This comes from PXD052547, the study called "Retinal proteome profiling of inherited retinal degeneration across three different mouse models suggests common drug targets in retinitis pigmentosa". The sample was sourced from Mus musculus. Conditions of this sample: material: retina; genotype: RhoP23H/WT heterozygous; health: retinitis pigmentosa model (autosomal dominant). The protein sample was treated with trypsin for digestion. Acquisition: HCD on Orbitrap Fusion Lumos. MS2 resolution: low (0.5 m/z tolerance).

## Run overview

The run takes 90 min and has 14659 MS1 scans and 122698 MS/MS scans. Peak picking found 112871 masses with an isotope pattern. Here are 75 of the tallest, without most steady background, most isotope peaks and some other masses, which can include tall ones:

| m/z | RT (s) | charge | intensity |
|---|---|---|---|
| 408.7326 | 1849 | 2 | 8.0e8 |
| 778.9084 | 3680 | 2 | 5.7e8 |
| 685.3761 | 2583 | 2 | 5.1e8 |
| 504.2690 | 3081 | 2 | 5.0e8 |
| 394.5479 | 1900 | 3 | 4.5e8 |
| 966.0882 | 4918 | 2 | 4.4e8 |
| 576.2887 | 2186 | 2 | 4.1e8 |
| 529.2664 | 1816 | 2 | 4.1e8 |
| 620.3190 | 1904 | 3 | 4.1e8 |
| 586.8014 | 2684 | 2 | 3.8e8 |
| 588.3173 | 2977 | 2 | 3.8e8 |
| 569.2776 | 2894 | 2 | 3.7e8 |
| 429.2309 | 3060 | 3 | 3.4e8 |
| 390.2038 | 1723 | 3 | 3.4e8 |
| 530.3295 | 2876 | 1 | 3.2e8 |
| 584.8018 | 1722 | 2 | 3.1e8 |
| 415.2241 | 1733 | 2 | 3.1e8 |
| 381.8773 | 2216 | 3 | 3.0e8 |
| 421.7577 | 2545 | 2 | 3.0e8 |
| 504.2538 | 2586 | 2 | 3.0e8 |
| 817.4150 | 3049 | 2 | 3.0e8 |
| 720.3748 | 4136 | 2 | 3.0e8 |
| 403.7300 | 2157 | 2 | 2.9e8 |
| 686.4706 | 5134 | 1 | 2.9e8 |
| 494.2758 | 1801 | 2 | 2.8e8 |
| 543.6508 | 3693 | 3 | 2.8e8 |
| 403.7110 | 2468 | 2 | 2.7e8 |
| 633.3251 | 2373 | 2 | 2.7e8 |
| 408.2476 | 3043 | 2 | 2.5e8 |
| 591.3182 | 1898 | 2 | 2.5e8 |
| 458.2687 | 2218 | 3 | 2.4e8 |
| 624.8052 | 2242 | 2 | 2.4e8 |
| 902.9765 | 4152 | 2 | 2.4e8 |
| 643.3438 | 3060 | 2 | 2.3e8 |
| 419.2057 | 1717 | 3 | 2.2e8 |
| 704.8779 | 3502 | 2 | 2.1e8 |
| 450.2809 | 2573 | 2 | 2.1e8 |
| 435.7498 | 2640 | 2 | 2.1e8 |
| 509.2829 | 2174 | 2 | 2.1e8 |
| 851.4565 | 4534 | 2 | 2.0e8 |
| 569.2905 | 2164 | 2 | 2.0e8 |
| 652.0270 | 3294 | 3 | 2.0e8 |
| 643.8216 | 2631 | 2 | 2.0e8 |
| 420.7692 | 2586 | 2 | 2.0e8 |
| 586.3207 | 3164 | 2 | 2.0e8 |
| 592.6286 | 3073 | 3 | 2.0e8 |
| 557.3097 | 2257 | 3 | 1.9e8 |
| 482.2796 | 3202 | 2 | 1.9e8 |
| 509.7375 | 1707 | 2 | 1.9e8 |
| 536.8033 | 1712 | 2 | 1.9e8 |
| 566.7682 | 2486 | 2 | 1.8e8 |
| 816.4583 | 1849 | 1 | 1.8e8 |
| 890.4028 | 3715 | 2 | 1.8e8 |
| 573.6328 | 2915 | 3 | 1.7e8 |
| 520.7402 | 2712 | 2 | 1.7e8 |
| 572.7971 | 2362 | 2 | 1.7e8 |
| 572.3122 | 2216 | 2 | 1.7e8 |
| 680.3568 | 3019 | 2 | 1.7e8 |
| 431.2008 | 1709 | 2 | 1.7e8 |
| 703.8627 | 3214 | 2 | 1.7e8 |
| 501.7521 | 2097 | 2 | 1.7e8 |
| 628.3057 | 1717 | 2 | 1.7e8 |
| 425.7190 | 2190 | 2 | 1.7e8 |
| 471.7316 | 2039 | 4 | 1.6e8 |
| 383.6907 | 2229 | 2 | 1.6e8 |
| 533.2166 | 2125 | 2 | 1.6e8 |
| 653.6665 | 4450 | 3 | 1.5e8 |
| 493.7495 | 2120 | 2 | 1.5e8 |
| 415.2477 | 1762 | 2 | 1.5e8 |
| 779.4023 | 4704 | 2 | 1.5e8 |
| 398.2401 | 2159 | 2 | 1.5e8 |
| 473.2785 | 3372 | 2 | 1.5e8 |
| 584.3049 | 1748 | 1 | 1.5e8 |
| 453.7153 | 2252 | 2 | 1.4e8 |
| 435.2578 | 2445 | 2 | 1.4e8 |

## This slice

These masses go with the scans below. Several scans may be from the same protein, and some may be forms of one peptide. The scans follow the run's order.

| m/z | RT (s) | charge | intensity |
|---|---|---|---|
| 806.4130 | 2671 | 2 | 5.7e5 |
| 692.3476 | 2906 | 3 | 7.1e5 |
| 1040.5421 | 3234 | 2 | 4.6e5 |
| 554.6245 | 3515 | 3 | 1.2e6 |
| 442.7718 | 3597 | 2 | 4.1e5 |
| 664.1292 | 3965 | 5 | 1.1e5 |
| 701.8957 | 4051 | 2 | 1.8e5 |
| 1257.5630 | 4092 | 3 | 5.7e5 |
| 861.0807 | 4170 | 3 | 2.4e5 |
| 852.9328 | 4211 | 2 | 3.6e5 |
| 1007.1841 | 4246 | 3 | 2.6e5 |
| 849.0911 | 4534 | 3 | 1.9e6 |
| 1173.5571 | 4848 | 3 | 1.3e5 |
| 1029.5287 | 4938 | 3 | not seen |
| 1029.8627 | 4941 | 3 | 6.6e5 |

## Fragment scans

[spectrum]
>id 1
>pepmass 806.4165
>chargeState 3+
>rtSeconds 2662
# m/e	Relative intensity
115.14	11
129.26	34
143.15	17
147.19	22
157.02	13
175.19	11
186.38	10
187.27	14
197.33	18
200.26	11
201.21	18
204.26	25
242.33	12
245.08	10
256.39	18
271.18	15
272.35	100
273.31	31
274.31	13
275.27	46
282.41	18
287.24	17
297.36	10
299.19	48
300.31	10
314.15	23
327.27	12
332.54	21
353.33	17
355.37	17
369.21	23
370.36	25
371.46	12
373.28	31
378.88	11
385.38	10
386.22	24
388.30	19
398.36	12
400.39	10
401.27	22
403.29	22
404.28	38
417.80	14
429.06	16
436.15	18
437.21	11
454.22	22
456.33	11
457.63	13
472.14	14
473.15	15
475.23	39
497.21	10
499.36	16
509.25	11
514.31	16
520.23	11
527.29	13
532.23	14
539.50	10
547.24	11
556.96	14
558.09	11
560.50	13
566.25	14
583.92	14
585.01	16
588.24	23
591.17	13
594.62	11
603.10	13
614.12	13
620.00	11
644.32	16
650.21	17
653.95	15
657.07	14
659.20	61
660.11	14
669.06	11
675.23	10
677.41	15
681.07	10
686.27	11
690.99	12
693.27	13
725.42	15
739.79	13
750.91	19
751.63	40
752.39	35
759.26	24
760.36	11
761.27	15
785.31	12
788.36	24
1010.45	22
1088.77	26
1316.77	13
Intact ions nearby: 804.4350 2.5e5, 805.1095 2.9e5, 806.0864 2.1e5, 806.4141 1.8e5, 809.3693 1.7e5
Rank 1: AAVGVTGNDITTPPN[Deamidated]KEPPPSPEK
Confidence: 45%
Other contenders: AAVGVTGNDITTPPNKEPPPSPEK isolated at M+1 [35%]; AAVGVTGN[Deamidated]DITTPPNKEPPPSPEK [5%]
From: Microtubule-associated protein 4 (Map4, P27546)
Fragment matches, taking the likeliest candidate: 147.19 is y1, 373.28 is y3, 751.63 is y7, 659.20 is y12^2, 1088.77 is y21^2, 143.15 is b2, 242.33 is b3, 299.19 is b4, 398.36 is b5, 499.36 is b6, 785.31 is b9, 129.26 is y1-18, 115.14 is a2

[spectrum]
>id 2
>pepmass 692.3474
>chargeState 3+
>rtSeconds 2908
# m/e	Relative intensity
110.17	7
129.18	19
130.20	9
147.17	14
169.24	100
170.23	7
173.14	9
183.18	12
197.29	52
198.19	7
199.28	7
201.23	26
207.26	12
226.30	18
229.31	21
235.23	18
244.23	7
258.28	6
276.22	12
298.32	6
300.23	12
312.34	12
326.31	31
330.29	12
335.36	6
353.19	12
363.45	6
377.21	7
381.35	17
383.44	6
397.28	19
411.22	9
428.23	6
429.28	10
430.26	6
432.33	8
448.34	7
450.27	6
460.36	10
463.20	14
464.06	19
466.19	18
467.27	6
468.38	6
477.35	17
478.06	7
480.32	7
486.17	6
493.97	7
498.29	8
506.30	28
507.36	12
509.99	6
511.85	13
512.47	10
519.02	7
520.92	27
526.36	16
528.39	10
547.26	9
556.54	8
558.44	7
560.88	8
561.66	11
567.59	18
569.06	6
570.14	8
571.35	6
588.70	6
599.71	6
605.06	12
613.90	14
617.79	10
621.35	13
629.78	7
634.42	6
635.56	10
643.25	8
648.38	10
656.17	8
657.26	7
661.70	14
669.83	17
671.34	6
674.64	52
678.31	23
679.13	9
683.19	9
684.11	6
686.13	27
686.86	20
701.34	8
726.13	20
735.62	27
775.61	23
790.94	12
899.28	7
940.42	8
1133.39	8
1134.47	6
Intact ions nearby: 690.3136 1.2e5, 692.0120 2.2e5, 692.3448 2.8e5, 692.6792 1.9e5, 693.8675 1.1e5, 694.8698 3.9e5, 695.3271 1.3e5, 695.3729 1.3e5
Rank 1: PVEAEVESTPHPQPLSTEK
Confidence: 99%
From: Band 4.1-like protein 3 (Epb41l3, Q9WV92)
Fragment matches: 147.17 is y1, 276.22 is y2, 674.64 is y6, 519.02 is y9^2, 567.59 is y10^2, 661.70 is y12^2, 726.13 is y13^2, 775.61 is y14^2, 197.29 is b2, 326.31 is b3, 397.28 is b4, 526.36 is b5, 129.18 is y1-18, 258.28 is y2-18, 558.44 is y10-18^2, 169.24 is a2, 298.32 is a3, 110.17 is immonium H

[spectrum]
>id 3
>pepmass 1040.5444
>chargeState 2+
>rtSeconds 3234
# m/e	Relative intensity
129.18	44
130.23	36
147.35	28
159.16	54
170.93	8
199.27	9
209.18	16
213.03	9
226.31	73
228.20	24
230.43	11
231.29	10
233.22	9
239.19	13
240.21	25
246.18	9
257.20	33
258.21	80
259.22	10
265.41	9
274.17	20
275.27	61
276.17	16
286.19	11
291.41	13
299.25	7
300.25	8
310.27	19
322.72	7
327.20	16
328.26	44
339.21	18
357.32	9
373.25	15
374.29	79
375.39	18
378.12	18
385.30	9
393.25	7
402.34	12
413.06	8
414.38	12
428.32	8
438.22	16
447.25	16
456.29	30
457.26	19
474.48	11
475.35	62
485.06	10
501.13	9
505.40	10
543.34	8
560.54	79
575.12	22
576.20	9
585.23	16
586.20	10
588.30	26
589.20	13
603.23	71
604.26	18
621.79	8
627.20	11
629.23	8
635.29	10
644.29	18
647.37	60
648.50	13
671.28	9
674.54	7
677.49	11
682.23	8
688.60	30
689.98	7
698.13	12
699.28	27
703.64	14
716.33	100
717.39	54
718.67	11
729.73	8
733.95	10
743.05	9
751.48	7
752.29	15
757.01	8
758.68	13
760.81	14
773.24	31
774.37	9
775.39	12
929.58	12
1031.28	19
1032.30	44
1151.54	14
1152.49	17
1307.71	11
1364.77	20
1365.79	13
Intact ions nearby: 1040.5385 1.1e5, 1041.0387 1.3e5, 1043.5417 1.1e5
Rank 1: KPTEFIGGVSSTTQSWVQK
Confidence: 99%
From: Band 4.1-like protein 3 (Epb41l3, Q9WV92)
Fragment matches: 147.35 is y1, 275.27 is y2, 374.29 is y3, 560.54 is y4, 647.37 is y5, 775.39 is y6, 1151.54 is y10, 1307.71 is y12, 1364.77 is y13, 226.31 is b2, 327.20 is b3, 456.29 is b4, 603.23 is b5, 716.33 is b6, 773.24 is b7, 929.58 is b9, 129.18 is y1-18, 257.20 is y2-18, 357.32 is y3-17, 543.34 is y4-17, 209.18 is b2-17, 310.27 is b3-17, 438.22 is b4-18, 585.23 is b5-18, 699.28 is b6-17, 299.25 is a3, 428.32 is a4, 159.16 is immonium W, 375.39 is y3 13C, 604.26 is b5 13C, 648.50 is y5 13C, 717.39 is b6 13C, 774.37 is b7 13C, 1365.79 is y13 13C

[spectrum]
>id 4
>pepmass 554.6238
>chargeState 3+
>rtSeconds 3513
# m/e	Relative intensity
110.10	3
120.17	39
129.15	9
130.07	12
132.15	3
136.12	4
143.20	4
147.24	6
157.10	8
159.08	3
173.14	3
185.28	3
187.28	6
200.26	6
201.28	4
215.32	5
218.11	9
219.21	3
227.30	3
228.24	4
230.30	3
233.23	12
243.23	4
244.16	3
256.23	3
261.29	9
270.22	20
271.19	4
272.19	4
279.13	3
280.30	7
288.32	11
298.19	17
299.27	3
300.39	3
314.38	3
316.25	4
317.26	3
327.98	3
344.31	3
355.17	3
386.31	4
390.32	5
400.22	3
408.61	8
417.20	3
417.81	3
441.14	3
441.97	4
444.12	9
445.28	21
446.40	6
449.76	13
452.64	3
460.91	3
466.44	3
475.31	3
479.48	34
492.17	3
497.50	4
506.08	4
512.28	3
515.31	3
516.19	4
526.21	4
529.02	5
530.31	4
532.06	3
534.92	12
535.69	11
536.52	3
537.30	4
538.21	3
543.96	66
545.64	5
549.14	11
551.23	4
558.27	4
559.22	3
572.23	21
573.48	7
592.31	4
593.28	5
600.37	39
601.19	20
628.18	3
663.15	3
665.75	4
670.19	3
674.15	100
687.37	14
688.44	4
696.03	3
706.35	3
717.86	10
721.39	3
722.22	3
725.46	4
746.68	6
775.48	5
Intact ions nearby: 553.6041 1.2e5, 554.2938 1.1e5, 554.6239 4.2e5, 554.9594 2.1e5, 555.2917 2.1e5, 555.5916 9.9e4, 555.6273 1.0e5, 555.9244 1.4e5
Rank 1: EWFLEAAKDPSAVAK
Confidence: 99%
From: Glucose-6-phosphate isomerase (Gpi, P06745)
Fragment matches: 218.11 is y2, 475.31 is y5, 572.23 is y6, 687.37 is y7, 408.61 is y8^2, 479.48 is y10^2, 543.96 is y11^2, 600.37 is y12^2, 674.15 is y13^2, 449.76 is y13^3, 129.15 is y1-18, 130.07 is y1-17, 534.92 is y11-18^2, 298.19 is b2-18, 445.28 is b3-18, 120.17 is immonium F, 446.40 is b3-18 13C, 688.44 is y7 13C

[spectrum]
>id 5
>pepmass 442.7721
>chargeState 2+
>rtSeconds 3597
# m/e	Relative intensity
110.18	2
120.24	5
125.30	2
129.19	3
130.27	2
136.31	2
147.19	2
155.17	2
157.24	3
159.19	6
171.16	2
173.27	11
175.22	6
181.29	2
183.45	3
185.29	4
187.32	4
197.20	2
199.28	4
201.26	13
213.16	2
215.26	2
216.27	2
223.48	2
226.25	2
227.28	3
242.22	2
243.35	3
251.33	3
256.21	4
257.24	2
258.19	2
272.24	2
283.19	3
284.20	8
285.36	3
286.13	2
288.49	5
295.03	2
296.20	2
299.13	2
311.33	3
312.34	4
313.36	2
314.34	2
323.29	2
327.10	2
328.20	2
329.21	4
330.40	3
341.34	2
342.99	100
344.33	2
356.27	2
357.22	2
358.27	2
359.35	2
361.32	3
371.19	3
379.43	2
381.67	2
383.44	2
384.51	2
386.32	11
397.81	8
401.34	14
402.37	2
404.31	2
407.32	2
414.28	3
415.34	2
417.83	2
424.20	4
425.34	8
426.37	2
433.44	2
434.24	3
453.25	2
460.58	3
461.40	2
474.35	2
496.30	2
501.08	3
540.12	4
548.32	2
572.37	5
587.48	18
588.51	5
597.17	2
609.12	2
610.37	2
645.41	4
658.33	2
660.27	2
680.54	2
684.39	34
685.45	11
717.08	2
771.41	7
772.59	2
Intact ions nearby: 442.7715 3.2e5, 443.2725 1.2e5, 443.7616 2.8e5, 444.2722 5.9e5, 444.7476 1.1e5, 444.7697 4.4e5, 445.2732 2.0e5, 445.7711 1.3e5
Rank 1: ISPWLLR
Confidence: 90%
From: DNA-directed RNA polymerase II subunit RPB1 (Polr2a, P08775)
Fragment matches: 175.22 is y1, 401.34 is y3, 587.48 is y4, 684.39 is y5, 342.99 is y5^2, 386.32 is y6^2, 201.26 is b2, 157.24 is y1-18, 173.27 is a2, 159.19 is immonium W, 402.37 is y3 13C, 588.51 is y4 13C, 685.45 is y5 13C

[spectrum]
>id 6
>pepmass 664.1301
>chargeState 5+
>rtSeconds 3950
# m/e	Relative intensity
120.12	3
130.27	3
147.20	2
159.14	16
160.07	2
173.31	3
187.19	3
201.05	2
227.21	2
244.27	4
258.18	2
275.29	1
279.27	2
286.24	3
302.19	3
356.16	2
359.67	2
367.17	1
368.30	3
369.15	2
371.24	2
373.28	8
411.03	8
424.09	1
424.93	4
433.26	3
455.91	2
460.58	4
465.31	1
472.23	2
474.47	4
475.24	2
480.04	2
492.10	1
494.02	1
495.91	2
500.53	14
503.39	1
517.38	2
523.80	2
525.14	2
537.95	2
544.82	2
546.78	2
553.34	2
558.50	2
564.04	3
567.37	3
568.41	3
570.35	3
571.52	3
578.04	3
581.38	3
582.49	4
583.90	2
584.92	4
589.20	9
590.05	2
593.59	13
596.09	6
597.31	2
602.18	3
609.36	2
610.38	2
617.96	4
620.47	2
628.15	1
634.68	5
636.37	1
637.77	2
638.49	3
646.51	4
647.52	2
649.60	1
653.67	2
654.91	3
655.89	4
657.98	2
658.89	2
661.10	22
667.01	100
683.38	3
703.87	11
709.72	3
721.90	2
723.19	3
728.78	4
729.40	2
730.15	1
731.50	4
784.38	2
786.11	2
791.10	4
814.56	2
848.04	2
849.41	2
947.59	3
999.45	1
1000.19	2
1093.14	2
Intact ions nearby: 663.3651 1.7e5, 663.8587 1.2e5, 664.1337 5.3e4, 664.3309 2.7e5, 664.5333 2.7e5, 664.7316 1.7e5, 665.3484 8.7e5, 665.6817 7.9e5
Rank 1: VDHQTGPIVWGEPGTN[Deamidated]GQHAFYQLIHQGTK
Confidence: 80%
Other contenders: VDHQTGPIVWGEPGTNGQHAFYQLIHQGTK isolated at M+1 [5%]; VDHQTGPIVWGEPGTNGQ[Deamidated]HAFYQLIHQGTK [5%]
From: Glucose-6-phosphate isomerase (Gpi, P06745)
Fragment matches, taking the likeliest candidate: 433.26 is y4, 570.35 is y5, 683.38 is y6, 667.01 is y18^3, 581.38 is b5, 638.49 is b6, 947.59 is b9, 703.87 is y19-18^3, 187.19 is a2, 120.12 is immonium F, 159.14 is immonium W

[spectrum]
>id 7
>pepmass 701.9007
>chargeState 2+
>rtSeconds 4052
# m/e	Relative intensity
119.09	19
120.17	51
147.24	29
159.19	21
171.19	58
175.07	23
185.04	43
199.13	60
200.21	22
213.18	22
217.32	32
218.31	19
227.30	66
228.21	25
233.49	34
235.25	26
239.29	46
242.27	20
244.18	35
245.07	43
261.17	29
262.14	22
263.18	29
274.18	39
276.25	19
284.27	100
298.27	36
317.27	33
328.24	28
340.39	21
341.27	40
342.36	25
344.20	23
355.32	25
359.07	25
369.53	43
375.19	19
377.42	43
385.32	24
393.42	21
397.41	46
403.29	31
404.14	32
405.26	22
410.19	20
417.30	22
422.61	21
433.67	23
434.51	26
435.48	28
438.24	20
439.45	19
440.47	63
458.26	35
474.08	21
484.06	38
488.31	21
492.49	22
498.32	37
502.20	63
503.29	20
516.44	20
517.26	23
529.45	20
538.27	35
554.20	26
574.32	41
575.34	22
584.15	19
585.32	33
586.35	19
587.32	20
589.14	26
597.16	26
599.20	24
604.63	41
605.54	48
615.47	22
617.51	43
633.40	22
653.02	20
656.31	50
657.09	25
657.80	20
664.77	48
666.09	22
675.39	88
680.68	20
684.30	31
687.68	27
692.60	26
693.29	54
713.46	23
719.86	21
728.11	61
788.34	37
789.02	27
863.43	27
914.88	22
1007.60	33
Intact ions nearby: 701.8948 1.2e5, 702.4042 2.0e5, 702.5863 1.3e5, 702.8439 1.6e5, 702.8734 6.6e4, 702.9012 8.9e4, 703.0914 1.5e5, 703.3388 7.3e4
Rank 1: SADEVLITGISGLK
Confidence: 90%
From: Sorting nexin-32 (Snx32, Q80ZJ7)
Fragment matches: 147.24 is y1, 317.27 is y3, 404.14 is y4, 517.26 is y5, 574.32 is y6, 675.39 is y7, 788.34 is y8, 159.19 is b2, 274.18 is b3, 502.20 is b5, 375.19 is a4, 587.32 is a6, 503.29 is b5 13C

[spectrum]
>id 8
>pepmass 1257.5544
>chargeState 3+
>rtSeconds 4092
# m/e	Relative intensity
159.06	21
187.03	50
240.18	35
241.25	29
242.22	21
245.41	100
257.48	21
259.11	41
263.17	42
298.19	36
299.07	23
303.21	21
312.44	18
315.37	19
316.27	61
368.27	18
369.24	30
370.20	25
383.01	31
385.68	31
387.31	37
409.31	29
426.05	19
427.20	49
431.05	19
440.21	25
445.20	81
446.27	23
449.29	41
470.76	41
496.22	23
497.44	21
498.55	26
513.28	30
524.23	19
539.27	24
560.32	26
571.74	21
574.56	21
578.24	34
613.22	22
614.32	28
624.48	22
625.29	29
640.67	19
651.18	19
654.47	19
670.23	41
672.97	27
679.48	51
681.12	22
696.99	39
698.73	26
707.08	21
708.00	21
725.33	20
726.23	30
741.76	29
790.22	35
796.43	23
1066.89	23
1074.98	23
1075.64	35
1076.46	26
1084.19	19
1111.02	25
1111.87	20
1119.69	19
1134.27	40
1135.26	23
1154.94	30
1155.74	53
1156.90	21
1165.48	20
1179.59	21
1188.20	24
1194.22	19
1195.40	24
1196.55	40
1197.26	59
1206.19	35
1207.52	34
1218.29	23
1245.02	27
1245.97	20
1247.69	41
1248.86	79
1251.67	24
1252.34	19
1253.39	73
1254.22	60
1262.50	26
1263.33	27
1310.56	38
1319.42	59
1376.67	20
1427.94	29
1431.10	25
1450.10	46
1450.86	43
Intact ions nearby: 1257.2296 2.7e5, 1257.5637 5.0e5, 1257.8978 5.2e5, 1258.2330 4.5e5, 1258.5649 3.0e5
Rank 1: AAC[Carbamidomethyl]EQLHQQQ[Deamidated]QQQQEETTAATLLLQGEEEGEED
Confidence: 20%
Other contenders: AAC[Carbamidomethyl]EQLHQQQQQQ[Deamidated]QEETTAATLLLQGEEEGEED [15%]; AAC[Carbamidomethyl]EQLHQQ[Deamidated]QQQQQEETTAATLLLQGEEEGEED [15%]; AAC[Carbamidomethyl]EQLHQ[Deamidated]QQQQQQEETTAATLLLQGEEEGEED [10%]
The peaks do not settle the modification site.
From: Transcriptional activator protein Pur-alpha (Pura, P42669), if the peptide is right
Fragment matches, taking the likeliest candidate: 263.17 is y2, 449.29 is y4, 578.24 is y5, 1134.27 is y10, 1247.69 is y11, 303.21 is b3, 560.32 is b5, 1155.74 is b20^2, 1206.19 is b21^2, 1319.42 is b23^2, 1251.67 is precursor-18^3, 1135.26 is y10 13C

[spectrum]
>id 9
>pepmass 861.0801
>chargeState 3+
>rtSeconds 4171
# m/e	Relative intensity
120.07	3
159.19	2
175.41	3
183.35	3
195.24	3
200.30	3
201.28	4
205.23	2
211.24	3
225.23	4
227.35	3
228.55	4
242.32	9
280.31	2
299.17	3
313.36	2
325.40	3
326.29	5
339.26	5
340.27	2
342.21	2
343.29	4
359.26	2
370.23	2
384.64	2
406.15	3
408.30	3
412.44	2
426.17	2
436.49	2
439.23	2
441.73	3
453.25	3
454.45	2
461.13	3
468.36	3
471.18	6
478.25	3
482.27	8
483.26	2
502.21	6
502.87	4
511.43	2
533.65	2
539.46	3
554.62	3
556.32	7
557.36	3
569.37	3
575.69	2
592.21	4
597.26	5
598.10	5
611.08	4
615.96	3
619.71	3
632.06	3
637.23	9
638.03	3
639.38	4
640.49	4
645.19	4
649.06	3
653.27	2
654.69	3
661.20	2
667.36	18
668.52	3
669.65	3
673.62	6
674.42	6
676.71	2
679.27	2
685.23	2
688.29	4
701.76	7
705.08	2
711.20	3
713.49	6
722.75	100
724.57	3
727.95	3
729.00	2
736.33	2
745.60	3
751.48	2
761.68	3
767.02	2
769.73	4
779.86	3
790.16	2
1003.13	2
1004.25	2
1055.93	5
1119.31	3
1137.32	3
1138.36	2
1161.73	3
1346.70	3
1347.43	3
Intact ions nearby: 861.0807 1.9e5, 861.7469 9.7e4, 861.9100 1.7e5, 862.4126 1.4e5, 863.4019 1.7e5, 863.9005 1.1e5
Rank 1: LQTQPPSLSGQPPMYSGTLDC[Carbamidomethyl]FR isolated at M+1
Confidence: 20%
Other contenders: LQTQPPSLSGQ[Deamidated]PPMYSGTLDC[Carbamidomethyl]FR [20%]
From: Mitochondrial carnitine/acylcarnitine carrier protein (Slc25a20, Q9Z2Z6), if the peptide is right
Fragment matches, taking the likeliest candidate: 482.27 is y3, 597.26 is y4, 1346.70 is y11, 722.75 is y12^2, 242.32 is b2, 343.29 is b3, 453.25 is b4-18, 120.07 is immonium F, 483.26 is y3 13C

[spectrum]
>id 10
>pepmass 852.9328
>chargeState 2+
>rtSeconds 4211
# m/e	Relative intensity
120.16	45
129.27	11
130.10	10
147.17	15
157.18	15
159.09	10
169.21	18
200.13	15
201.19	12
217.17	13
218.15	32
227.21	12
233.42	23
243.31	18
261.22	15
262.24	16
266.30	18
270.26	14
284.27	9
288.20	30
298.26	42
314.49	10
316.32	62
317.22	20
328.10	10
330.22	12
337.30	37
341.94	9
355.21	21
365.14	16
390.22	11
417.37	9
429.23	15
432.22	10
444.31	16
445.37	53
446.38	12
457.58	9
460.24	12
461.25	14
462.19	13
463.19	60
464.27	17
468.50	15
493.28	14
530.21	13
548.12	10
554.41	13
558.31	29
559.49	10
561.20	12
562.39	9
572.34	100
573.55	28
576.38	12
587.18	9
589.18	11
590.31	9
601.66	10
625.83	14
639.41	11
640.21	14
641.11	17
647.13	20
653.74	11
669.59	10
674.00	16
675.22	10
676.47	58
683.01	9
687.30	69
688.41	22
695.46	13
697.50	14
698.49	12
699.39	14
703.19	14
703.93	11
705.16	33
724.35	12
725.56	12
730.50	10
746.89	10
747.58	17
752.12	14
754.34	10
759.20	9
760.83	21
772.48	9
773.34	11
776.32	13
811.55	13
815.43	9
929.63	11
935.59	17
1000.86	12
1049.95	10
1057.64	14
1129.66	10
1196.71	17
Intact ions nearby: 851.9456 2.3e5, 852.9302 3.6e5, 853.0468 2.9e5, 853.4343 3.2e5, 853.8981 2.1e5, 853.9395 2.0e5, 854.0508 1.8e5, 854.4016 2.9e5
Compared with scan 4, the neutral mass is about 43.00 Da heavier. The peaks in common include scan 4's y2, y6 and y7.
Rank 1: EWFLEAAK[Carbamyl]DPSAVAK
Confidence: 90%
From: Glucose-6-phosphate isomerase (Gpi, P06745)
Fragment matches: 147.17 is y1, 218.15 is y2, 317.22 is y3, 572.34 is y6, 687.30 is y7, 929.63 is y9, 1129.66 is y11, 316.32 is b2, 463.19 is b3, 576.38 is b4, 705.16 is b5, 776.32 is b6, 200.13 is y2-18, 298.26 is b2-18, 558.31 is b4-18, 288.20 is a2, 120.16 is immonium F, 159.09 is immonium W, 464.27 is b3 13C, 559.49 is b4-18 13C, 688.41 is y7 13C

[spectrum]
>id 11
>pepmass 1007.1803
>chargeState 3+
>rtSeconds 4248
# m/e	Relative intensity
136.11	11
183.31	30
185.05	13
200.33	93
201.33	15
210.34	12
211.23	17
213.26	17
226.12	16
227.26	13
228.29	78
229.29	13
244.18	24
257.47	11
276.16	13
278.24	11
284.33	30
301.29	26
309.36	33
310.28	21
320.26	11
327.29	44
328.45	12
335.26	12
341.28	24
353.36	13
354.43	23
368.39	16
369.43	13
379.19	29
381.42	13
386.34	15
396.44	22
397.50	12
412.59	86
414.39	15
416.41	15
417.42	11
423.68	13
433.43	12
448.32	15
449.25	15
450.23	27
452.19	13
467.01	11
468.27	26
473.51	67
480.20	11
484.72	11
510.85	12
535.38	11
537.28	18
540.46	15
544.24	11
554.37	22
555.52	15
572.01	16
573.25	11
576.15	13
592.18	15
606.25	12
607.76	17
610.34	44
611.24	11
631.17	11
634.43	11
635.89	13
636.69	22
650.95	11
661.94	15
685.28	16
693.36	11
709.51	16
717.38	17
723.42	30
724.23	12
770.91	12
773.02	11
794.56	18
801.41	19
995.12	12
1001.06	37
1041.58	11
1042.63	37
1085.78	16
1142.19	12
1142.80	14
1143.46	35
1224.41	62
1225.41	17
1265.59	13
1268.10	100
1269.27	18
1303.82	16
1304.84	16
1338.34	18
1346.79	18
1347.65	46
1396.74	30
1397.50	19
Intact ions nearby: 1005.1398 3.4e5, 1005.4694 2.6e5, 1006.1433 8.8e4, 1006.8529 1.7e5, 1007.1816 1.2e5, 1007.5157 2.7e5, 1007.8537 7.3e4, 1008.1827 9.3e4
Rank 1: QVVSASYNSPIGLYSTSN[Deamidated]IQDALHGQLR
Confidence: 55%
Other contenders: QVVSASYNSPIGLYSTSNIQ[Deamidated]DALHGQLR [40%]
The peaks do not settle the modification site.
From: PDZ and LIM domain protein 3 (Pdlim3, O70209)
Fragment matches, taking the likeliest candidate: 416.41 is y3, 473.51 is y4, 610.34 is y5, 723.42 is y6, 794.56 is y7, 770.91 is y14^2, 1042.63 is y19^2, 1143.46 is y21^2, 1224.41 is y22^2, 1268.10 is y23^2, 1303.82 is y24^2, 1347.65 is y25^2, 1396.74 is y26^2, 228.29 is b2, 327.29 is b3, 414.39 is b4, 211.23 is b2-17, 309.36 is b3-18, 554.37 is b6-18, 717.38 is b7-18, 200.33 is a2, 136.11 is immonium Y, 611.24 is y5 13C, 724.23 is y6 13C

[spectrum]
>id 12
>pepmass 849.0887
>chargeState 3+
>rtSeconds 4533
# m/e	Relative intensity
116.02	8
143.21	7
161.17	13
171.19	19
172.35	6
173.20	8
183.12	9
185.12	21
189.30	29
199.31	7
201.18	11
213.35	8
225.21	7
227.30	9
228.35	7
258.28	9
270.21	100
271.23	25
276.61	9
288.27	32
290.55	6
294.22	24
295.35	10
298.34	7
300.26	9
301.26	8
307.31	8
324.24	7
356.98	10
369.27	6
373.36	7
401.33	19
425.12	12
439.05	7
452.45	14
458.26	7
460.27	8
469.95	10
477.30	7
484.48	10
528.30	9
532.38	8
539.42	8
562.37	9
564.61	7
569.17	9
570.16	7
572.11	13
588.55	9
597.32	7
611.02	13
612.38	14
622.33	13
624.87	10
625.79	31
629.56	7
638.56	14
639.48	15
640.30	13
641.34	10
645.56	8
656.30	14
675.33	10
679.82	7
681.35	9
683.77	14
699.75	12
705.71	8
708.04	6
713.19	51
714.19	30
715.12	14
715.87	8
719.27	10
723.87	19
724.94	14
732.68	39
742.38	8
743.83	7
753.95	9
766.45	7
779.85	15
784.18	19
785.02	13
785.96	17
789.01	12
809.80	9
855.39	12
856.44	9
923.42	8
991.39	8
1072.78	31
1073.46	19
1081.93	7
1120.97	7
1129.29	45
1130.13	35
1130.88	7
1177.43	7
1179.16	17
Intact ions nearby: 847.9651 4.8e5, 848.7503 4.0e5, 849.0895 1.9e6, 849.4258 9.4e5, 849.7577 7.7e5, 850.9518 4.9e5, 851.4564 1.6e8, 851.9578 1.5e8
Rank 1: STVLSLDWHPNN[Deamidated]VLLAAGSC[Carbamidomethyl]DFK
Confidence: 70%
Other contenders: STVLSLDWHPN[Deamidated]NVLLAAGSC[Carbamidomethyl]DFK [20%]; STVLSLDWHPNNVLLAAGSC[Carbamidomethyl]DFK isolated at M+1 [5%]
From: Actin-related protein 2/3 complex subunit 1A (Arpc1a, Q9R0Q6) (or a close relative)
Fragment matches, taking the likeliest candidate: 294.22 is y2, 656.30 is y5, 713.19 is y6, 855.39 is y8, 705.71 is y13^2, 753.95 is y14^2, 611.02 is y16^3, 1072.78 is y19^2, 715.87 is y19^3, 1129.29 is y20^2, 1179.16 is y21^2, 189.30 is b2, 288.27 is b3, 401.33 is b4, 625.79 is b11^2, 683.77 is b12^2, 732.68 is b13^2, 766.45 is y7-18, 171.19 is b2-18, 270.21 is b3-18, 161.17 is a2, 569.17 is y4 or b10^2, 714.19 is y6 13C

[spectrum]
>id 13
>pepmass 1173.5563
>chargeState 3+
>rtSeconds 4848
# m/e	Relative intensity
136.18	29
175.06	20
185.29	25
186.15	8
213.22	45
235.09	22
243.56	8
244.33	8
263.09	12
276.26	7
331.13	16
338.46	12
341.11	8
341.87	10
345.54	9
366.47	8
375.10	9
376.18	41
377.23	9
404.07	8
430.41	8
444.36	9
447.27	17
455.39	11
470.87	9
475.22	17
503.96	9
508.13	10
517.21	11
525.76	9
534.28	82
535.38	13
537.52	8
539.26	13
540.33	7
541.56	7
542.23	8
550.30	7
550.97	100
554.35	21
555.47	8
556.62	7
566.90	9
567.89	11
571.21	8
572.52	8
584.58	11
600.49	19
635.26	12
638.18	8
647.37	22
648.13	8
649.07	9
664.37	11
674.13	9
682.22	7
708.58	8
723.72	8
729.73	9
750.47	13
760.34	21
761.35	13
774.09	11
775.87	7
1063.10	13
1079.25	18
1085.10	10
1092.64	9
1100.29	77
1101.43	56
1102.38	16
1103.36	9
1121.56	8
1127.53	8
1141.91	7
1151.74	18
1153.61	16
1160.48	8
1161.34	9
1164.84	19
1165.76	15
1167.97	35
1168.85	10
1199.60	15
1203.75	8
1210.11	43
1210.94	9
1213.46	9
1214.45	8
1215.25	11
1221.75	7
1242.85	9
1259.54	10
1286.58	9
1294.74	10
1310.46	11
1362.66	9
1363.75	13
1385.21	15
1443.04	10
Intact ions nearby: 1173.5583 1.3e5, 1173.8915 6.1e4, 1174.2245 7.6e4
Rank 1: LVYVC[Carbamidomethyl]DPVMGDKWN[Deamidated]GEGSM[Oxidation]YVPQDLLPVYR isolated at M+1
Confidence: 85%
From: Pyridoxal kinase (Pdxk, Q8K183)
Fragment matches: 175.06 is y1, 534.28 is y4, 647.37 is y5, 760.34 is y6, 550.97 is y9^2, 1199.60 is y10, 600.49 is y10^2, 1362.66 is y11, 1286.58 is y22^2, 213.22 is b2, 376.18 is b3, 475.22 is b4, 635.26 is b5, 1160.48 is b20^2, 517.21 is y4-17, 447.27 is a4, 377.23 is b3 13C, 535.38 is y4 13C, 761.35 is y6 13C

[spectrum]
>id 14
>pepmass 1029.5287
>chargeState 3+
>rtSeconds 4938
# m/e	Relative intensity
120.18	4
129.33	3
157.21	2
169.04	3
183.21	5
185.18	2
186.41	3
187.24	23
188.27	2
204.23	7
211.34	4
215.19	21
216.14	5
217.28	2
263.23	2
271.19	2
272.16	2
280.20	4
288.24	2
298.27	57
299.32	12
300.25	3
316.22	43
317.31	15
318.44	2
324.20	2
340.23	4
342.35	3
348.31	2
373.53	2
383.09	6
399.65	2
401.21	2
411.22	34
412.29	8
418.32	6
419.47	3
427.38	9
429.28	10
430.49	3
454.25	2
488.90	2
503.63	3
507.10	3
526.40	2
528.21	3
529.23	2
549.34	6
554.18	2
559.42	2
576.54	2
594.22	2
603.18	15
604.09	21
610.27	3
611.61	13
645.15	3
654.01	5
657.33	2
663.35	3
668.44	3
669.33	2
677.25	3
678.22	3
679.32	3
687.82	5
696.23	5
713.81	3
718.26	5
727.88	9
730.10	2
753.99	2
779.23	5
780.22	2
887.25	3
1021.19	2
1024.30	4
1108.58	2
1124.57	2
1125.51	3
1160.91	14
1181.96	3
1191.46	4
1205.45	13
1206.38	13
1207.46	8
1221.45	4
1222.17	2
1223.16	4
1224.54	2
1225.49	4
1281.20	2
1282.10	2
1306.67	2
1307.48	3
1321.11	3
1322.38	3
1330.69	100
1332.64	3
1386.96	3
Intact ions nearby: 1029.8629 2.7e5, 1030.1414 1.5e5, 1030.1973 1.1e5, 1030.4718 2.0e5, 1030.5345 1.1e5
Rank 1: DVTLPLEAERPLVTDMTPSLETEMTLGK
Confidence: 99%
From: Microtubule-associated protein 4 (Map4, P27546)
Fragment matches: 204.23 is y2, 317.31 is y3, 418.32 is y4, 549.34 is y5, 1108.58 is y10, 1306.67 is y12, 1281.20 is y23^2, 215.19 is b2, 316.22 is b3, 429.28 is b4, 526.40 is b5, 611.61 is b11^2, 1205.45 is b22^2, 298.27 is b3-18, 411.22 is b4-18, 288.24 is a3, 187.24 is a2 or y2-17, 412.29 is b4-18 13C

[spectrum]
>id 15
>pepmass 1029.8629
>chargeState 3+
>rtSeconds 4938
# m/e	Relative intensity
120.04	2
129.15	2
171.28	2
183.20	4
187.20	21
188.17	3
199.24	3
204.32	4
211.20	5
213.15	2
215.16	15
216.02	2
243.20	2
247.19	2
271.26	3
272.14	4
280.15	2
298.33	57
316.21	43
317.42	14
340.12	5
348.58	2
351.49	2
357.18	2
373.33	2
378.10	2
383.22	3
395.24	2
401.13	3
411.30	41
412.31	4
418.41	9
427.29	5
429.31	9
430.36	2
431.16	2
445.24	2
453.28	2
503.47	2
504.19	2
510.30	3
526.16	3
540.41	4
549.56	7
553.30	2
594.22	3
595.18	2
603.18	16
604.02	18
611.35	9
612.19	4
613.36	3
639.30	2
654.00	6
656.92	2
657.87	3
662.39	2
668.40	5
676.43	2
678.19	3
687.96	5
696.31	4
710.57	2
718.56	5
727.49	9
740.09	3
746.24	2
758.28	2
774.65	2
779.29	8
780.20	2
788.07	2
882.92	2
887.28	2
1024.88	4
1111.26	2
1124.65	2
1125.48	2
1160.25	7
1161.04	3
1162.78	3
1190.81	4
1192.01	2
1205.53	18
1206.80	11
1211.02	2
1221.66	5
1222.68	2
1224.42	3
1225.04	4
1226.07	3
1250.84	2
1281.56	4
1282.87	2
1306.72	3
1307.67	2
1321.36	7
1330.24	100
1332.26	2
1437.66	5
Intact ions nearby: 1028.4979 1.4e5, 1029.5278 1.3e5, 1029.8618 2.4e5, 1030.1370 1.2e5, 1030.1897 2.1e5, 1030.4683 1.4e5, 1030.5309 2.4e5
Rank 1: DVTLPLEAERPLVTDMTPSLETEMTLGK isolated at M+1
Confidence: 40%
From: Microtubule-associated protein 4 (Map4, P27546), if the peptide is right
Fragment matches: 204.32 is y2, 418.41 is y4, 549.56 is y5, 779.29 is y7, 1306.72 is y12, 1437.66 is y13, 1160.25 is y21^2, 215.16 is b2, 316.21 is b3, 429.31 is b4, 639.30 is b6, 1221.66 is b11, 129.15 is y1-18, 298.33 is b3-18, 411.30 is b4-18, 187.20 is a2 or y2-17, 611.35 is b11^2 or a6, 1205.53 is y11 or b22^2, 412.31 is b4-18 13C, 430.36 is b4 13C, 780.20 is y7 13C, 1222.68 is b11 13C, 1307.67 is y12 13C

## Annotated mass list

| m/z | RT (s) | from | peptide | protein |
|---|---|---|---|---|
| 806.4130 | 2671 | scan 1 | AAVGVTGNDITTPPN[Deamidated]KEPPPSPEK (modification uncertain) | Map4 |
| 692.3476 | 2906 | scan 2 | PVEAEVESTPHPQPLSTEK | Epb41l3 |
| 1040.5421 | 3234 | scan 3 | KPTEFIGGVSSTTQSWVQK | Epb41l3 |
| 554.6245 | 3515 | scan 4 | EWFLEAAKDPSAVAK | Gpi |
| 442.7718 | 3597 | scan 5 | ISPWLLR | Polr2a |
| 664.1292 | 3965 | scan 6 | VDHQTGPIVWGEPGTN[Deamidated]GQHAFYQLIHQGTK (modification uncertain) | Gpi |
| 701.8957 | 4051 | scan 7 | SADEVLITGISGLK | Snx32 |
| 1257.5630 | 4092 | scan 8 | AAC[Carbamidomethyl]EQLHQQQ[Deamidated]QQQQEETTAATLLLQGEEEGEED (only a guess) | Pura, if the peptide is right |
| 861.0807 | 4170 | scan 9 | LQTQPPSLSGQPPMYSGTLDC[Carbamidomethyl]FR isolated at M+1 (only a guess) | Slc25a20, if the peptide is right |
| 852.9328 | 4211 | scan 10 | EWFLEAAK[Carbamyl]DPSAVAK | Gpi |
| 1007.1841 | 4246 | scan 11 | QVVSASYNSPIGLYSTSN[Deamidated]IQDALHGQLR (site uncertain) | Pdlim3 |
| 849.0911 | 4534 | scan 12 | STVLSLDWHPNN[Deamidated]VLLAAGSC[Carbamidomethyl]DFK (modification uncertain) | Arpc1a (or a close relative) |
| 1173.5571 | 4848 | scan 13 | LVYVC[Carbamidomethyl]DPVMGDKWN[Deamidated]GEGSM[Oxidation]YVPQDLLPVYR isolated at M+1 | Pdxk |
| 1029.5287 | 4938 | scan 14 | DVTLPLEAERPLVTDMTPSLETEMTLGK | Map4 |
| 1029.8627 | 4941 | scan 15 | DVTLPLEAERPLVTDMTPSLETEMTLGK isolated at M+1 (only a guess) | Map4, if the peptide is right |

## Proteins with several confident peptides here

- Scans 1 and 14: 2 peptides of Microtubule-associated protein 4 (Map4, P27546). These scans cover residues 431-458 and 647-670 of its 1125 residues. Scan 15 may belong here too.
- Scans 2 and 3: 2 peptides of Band 4.1-like protein 3 (Epb41l3, Q9WV92). These scans cover residues 646-664 and 671-689 of its 929 residues.
- Scans 4, 6 and 10: 2 peptides of Glucose-6-phosphate isomerase (Gpi, P06745). These scans cover residues 227-241 and 371-400 of its 558 residues.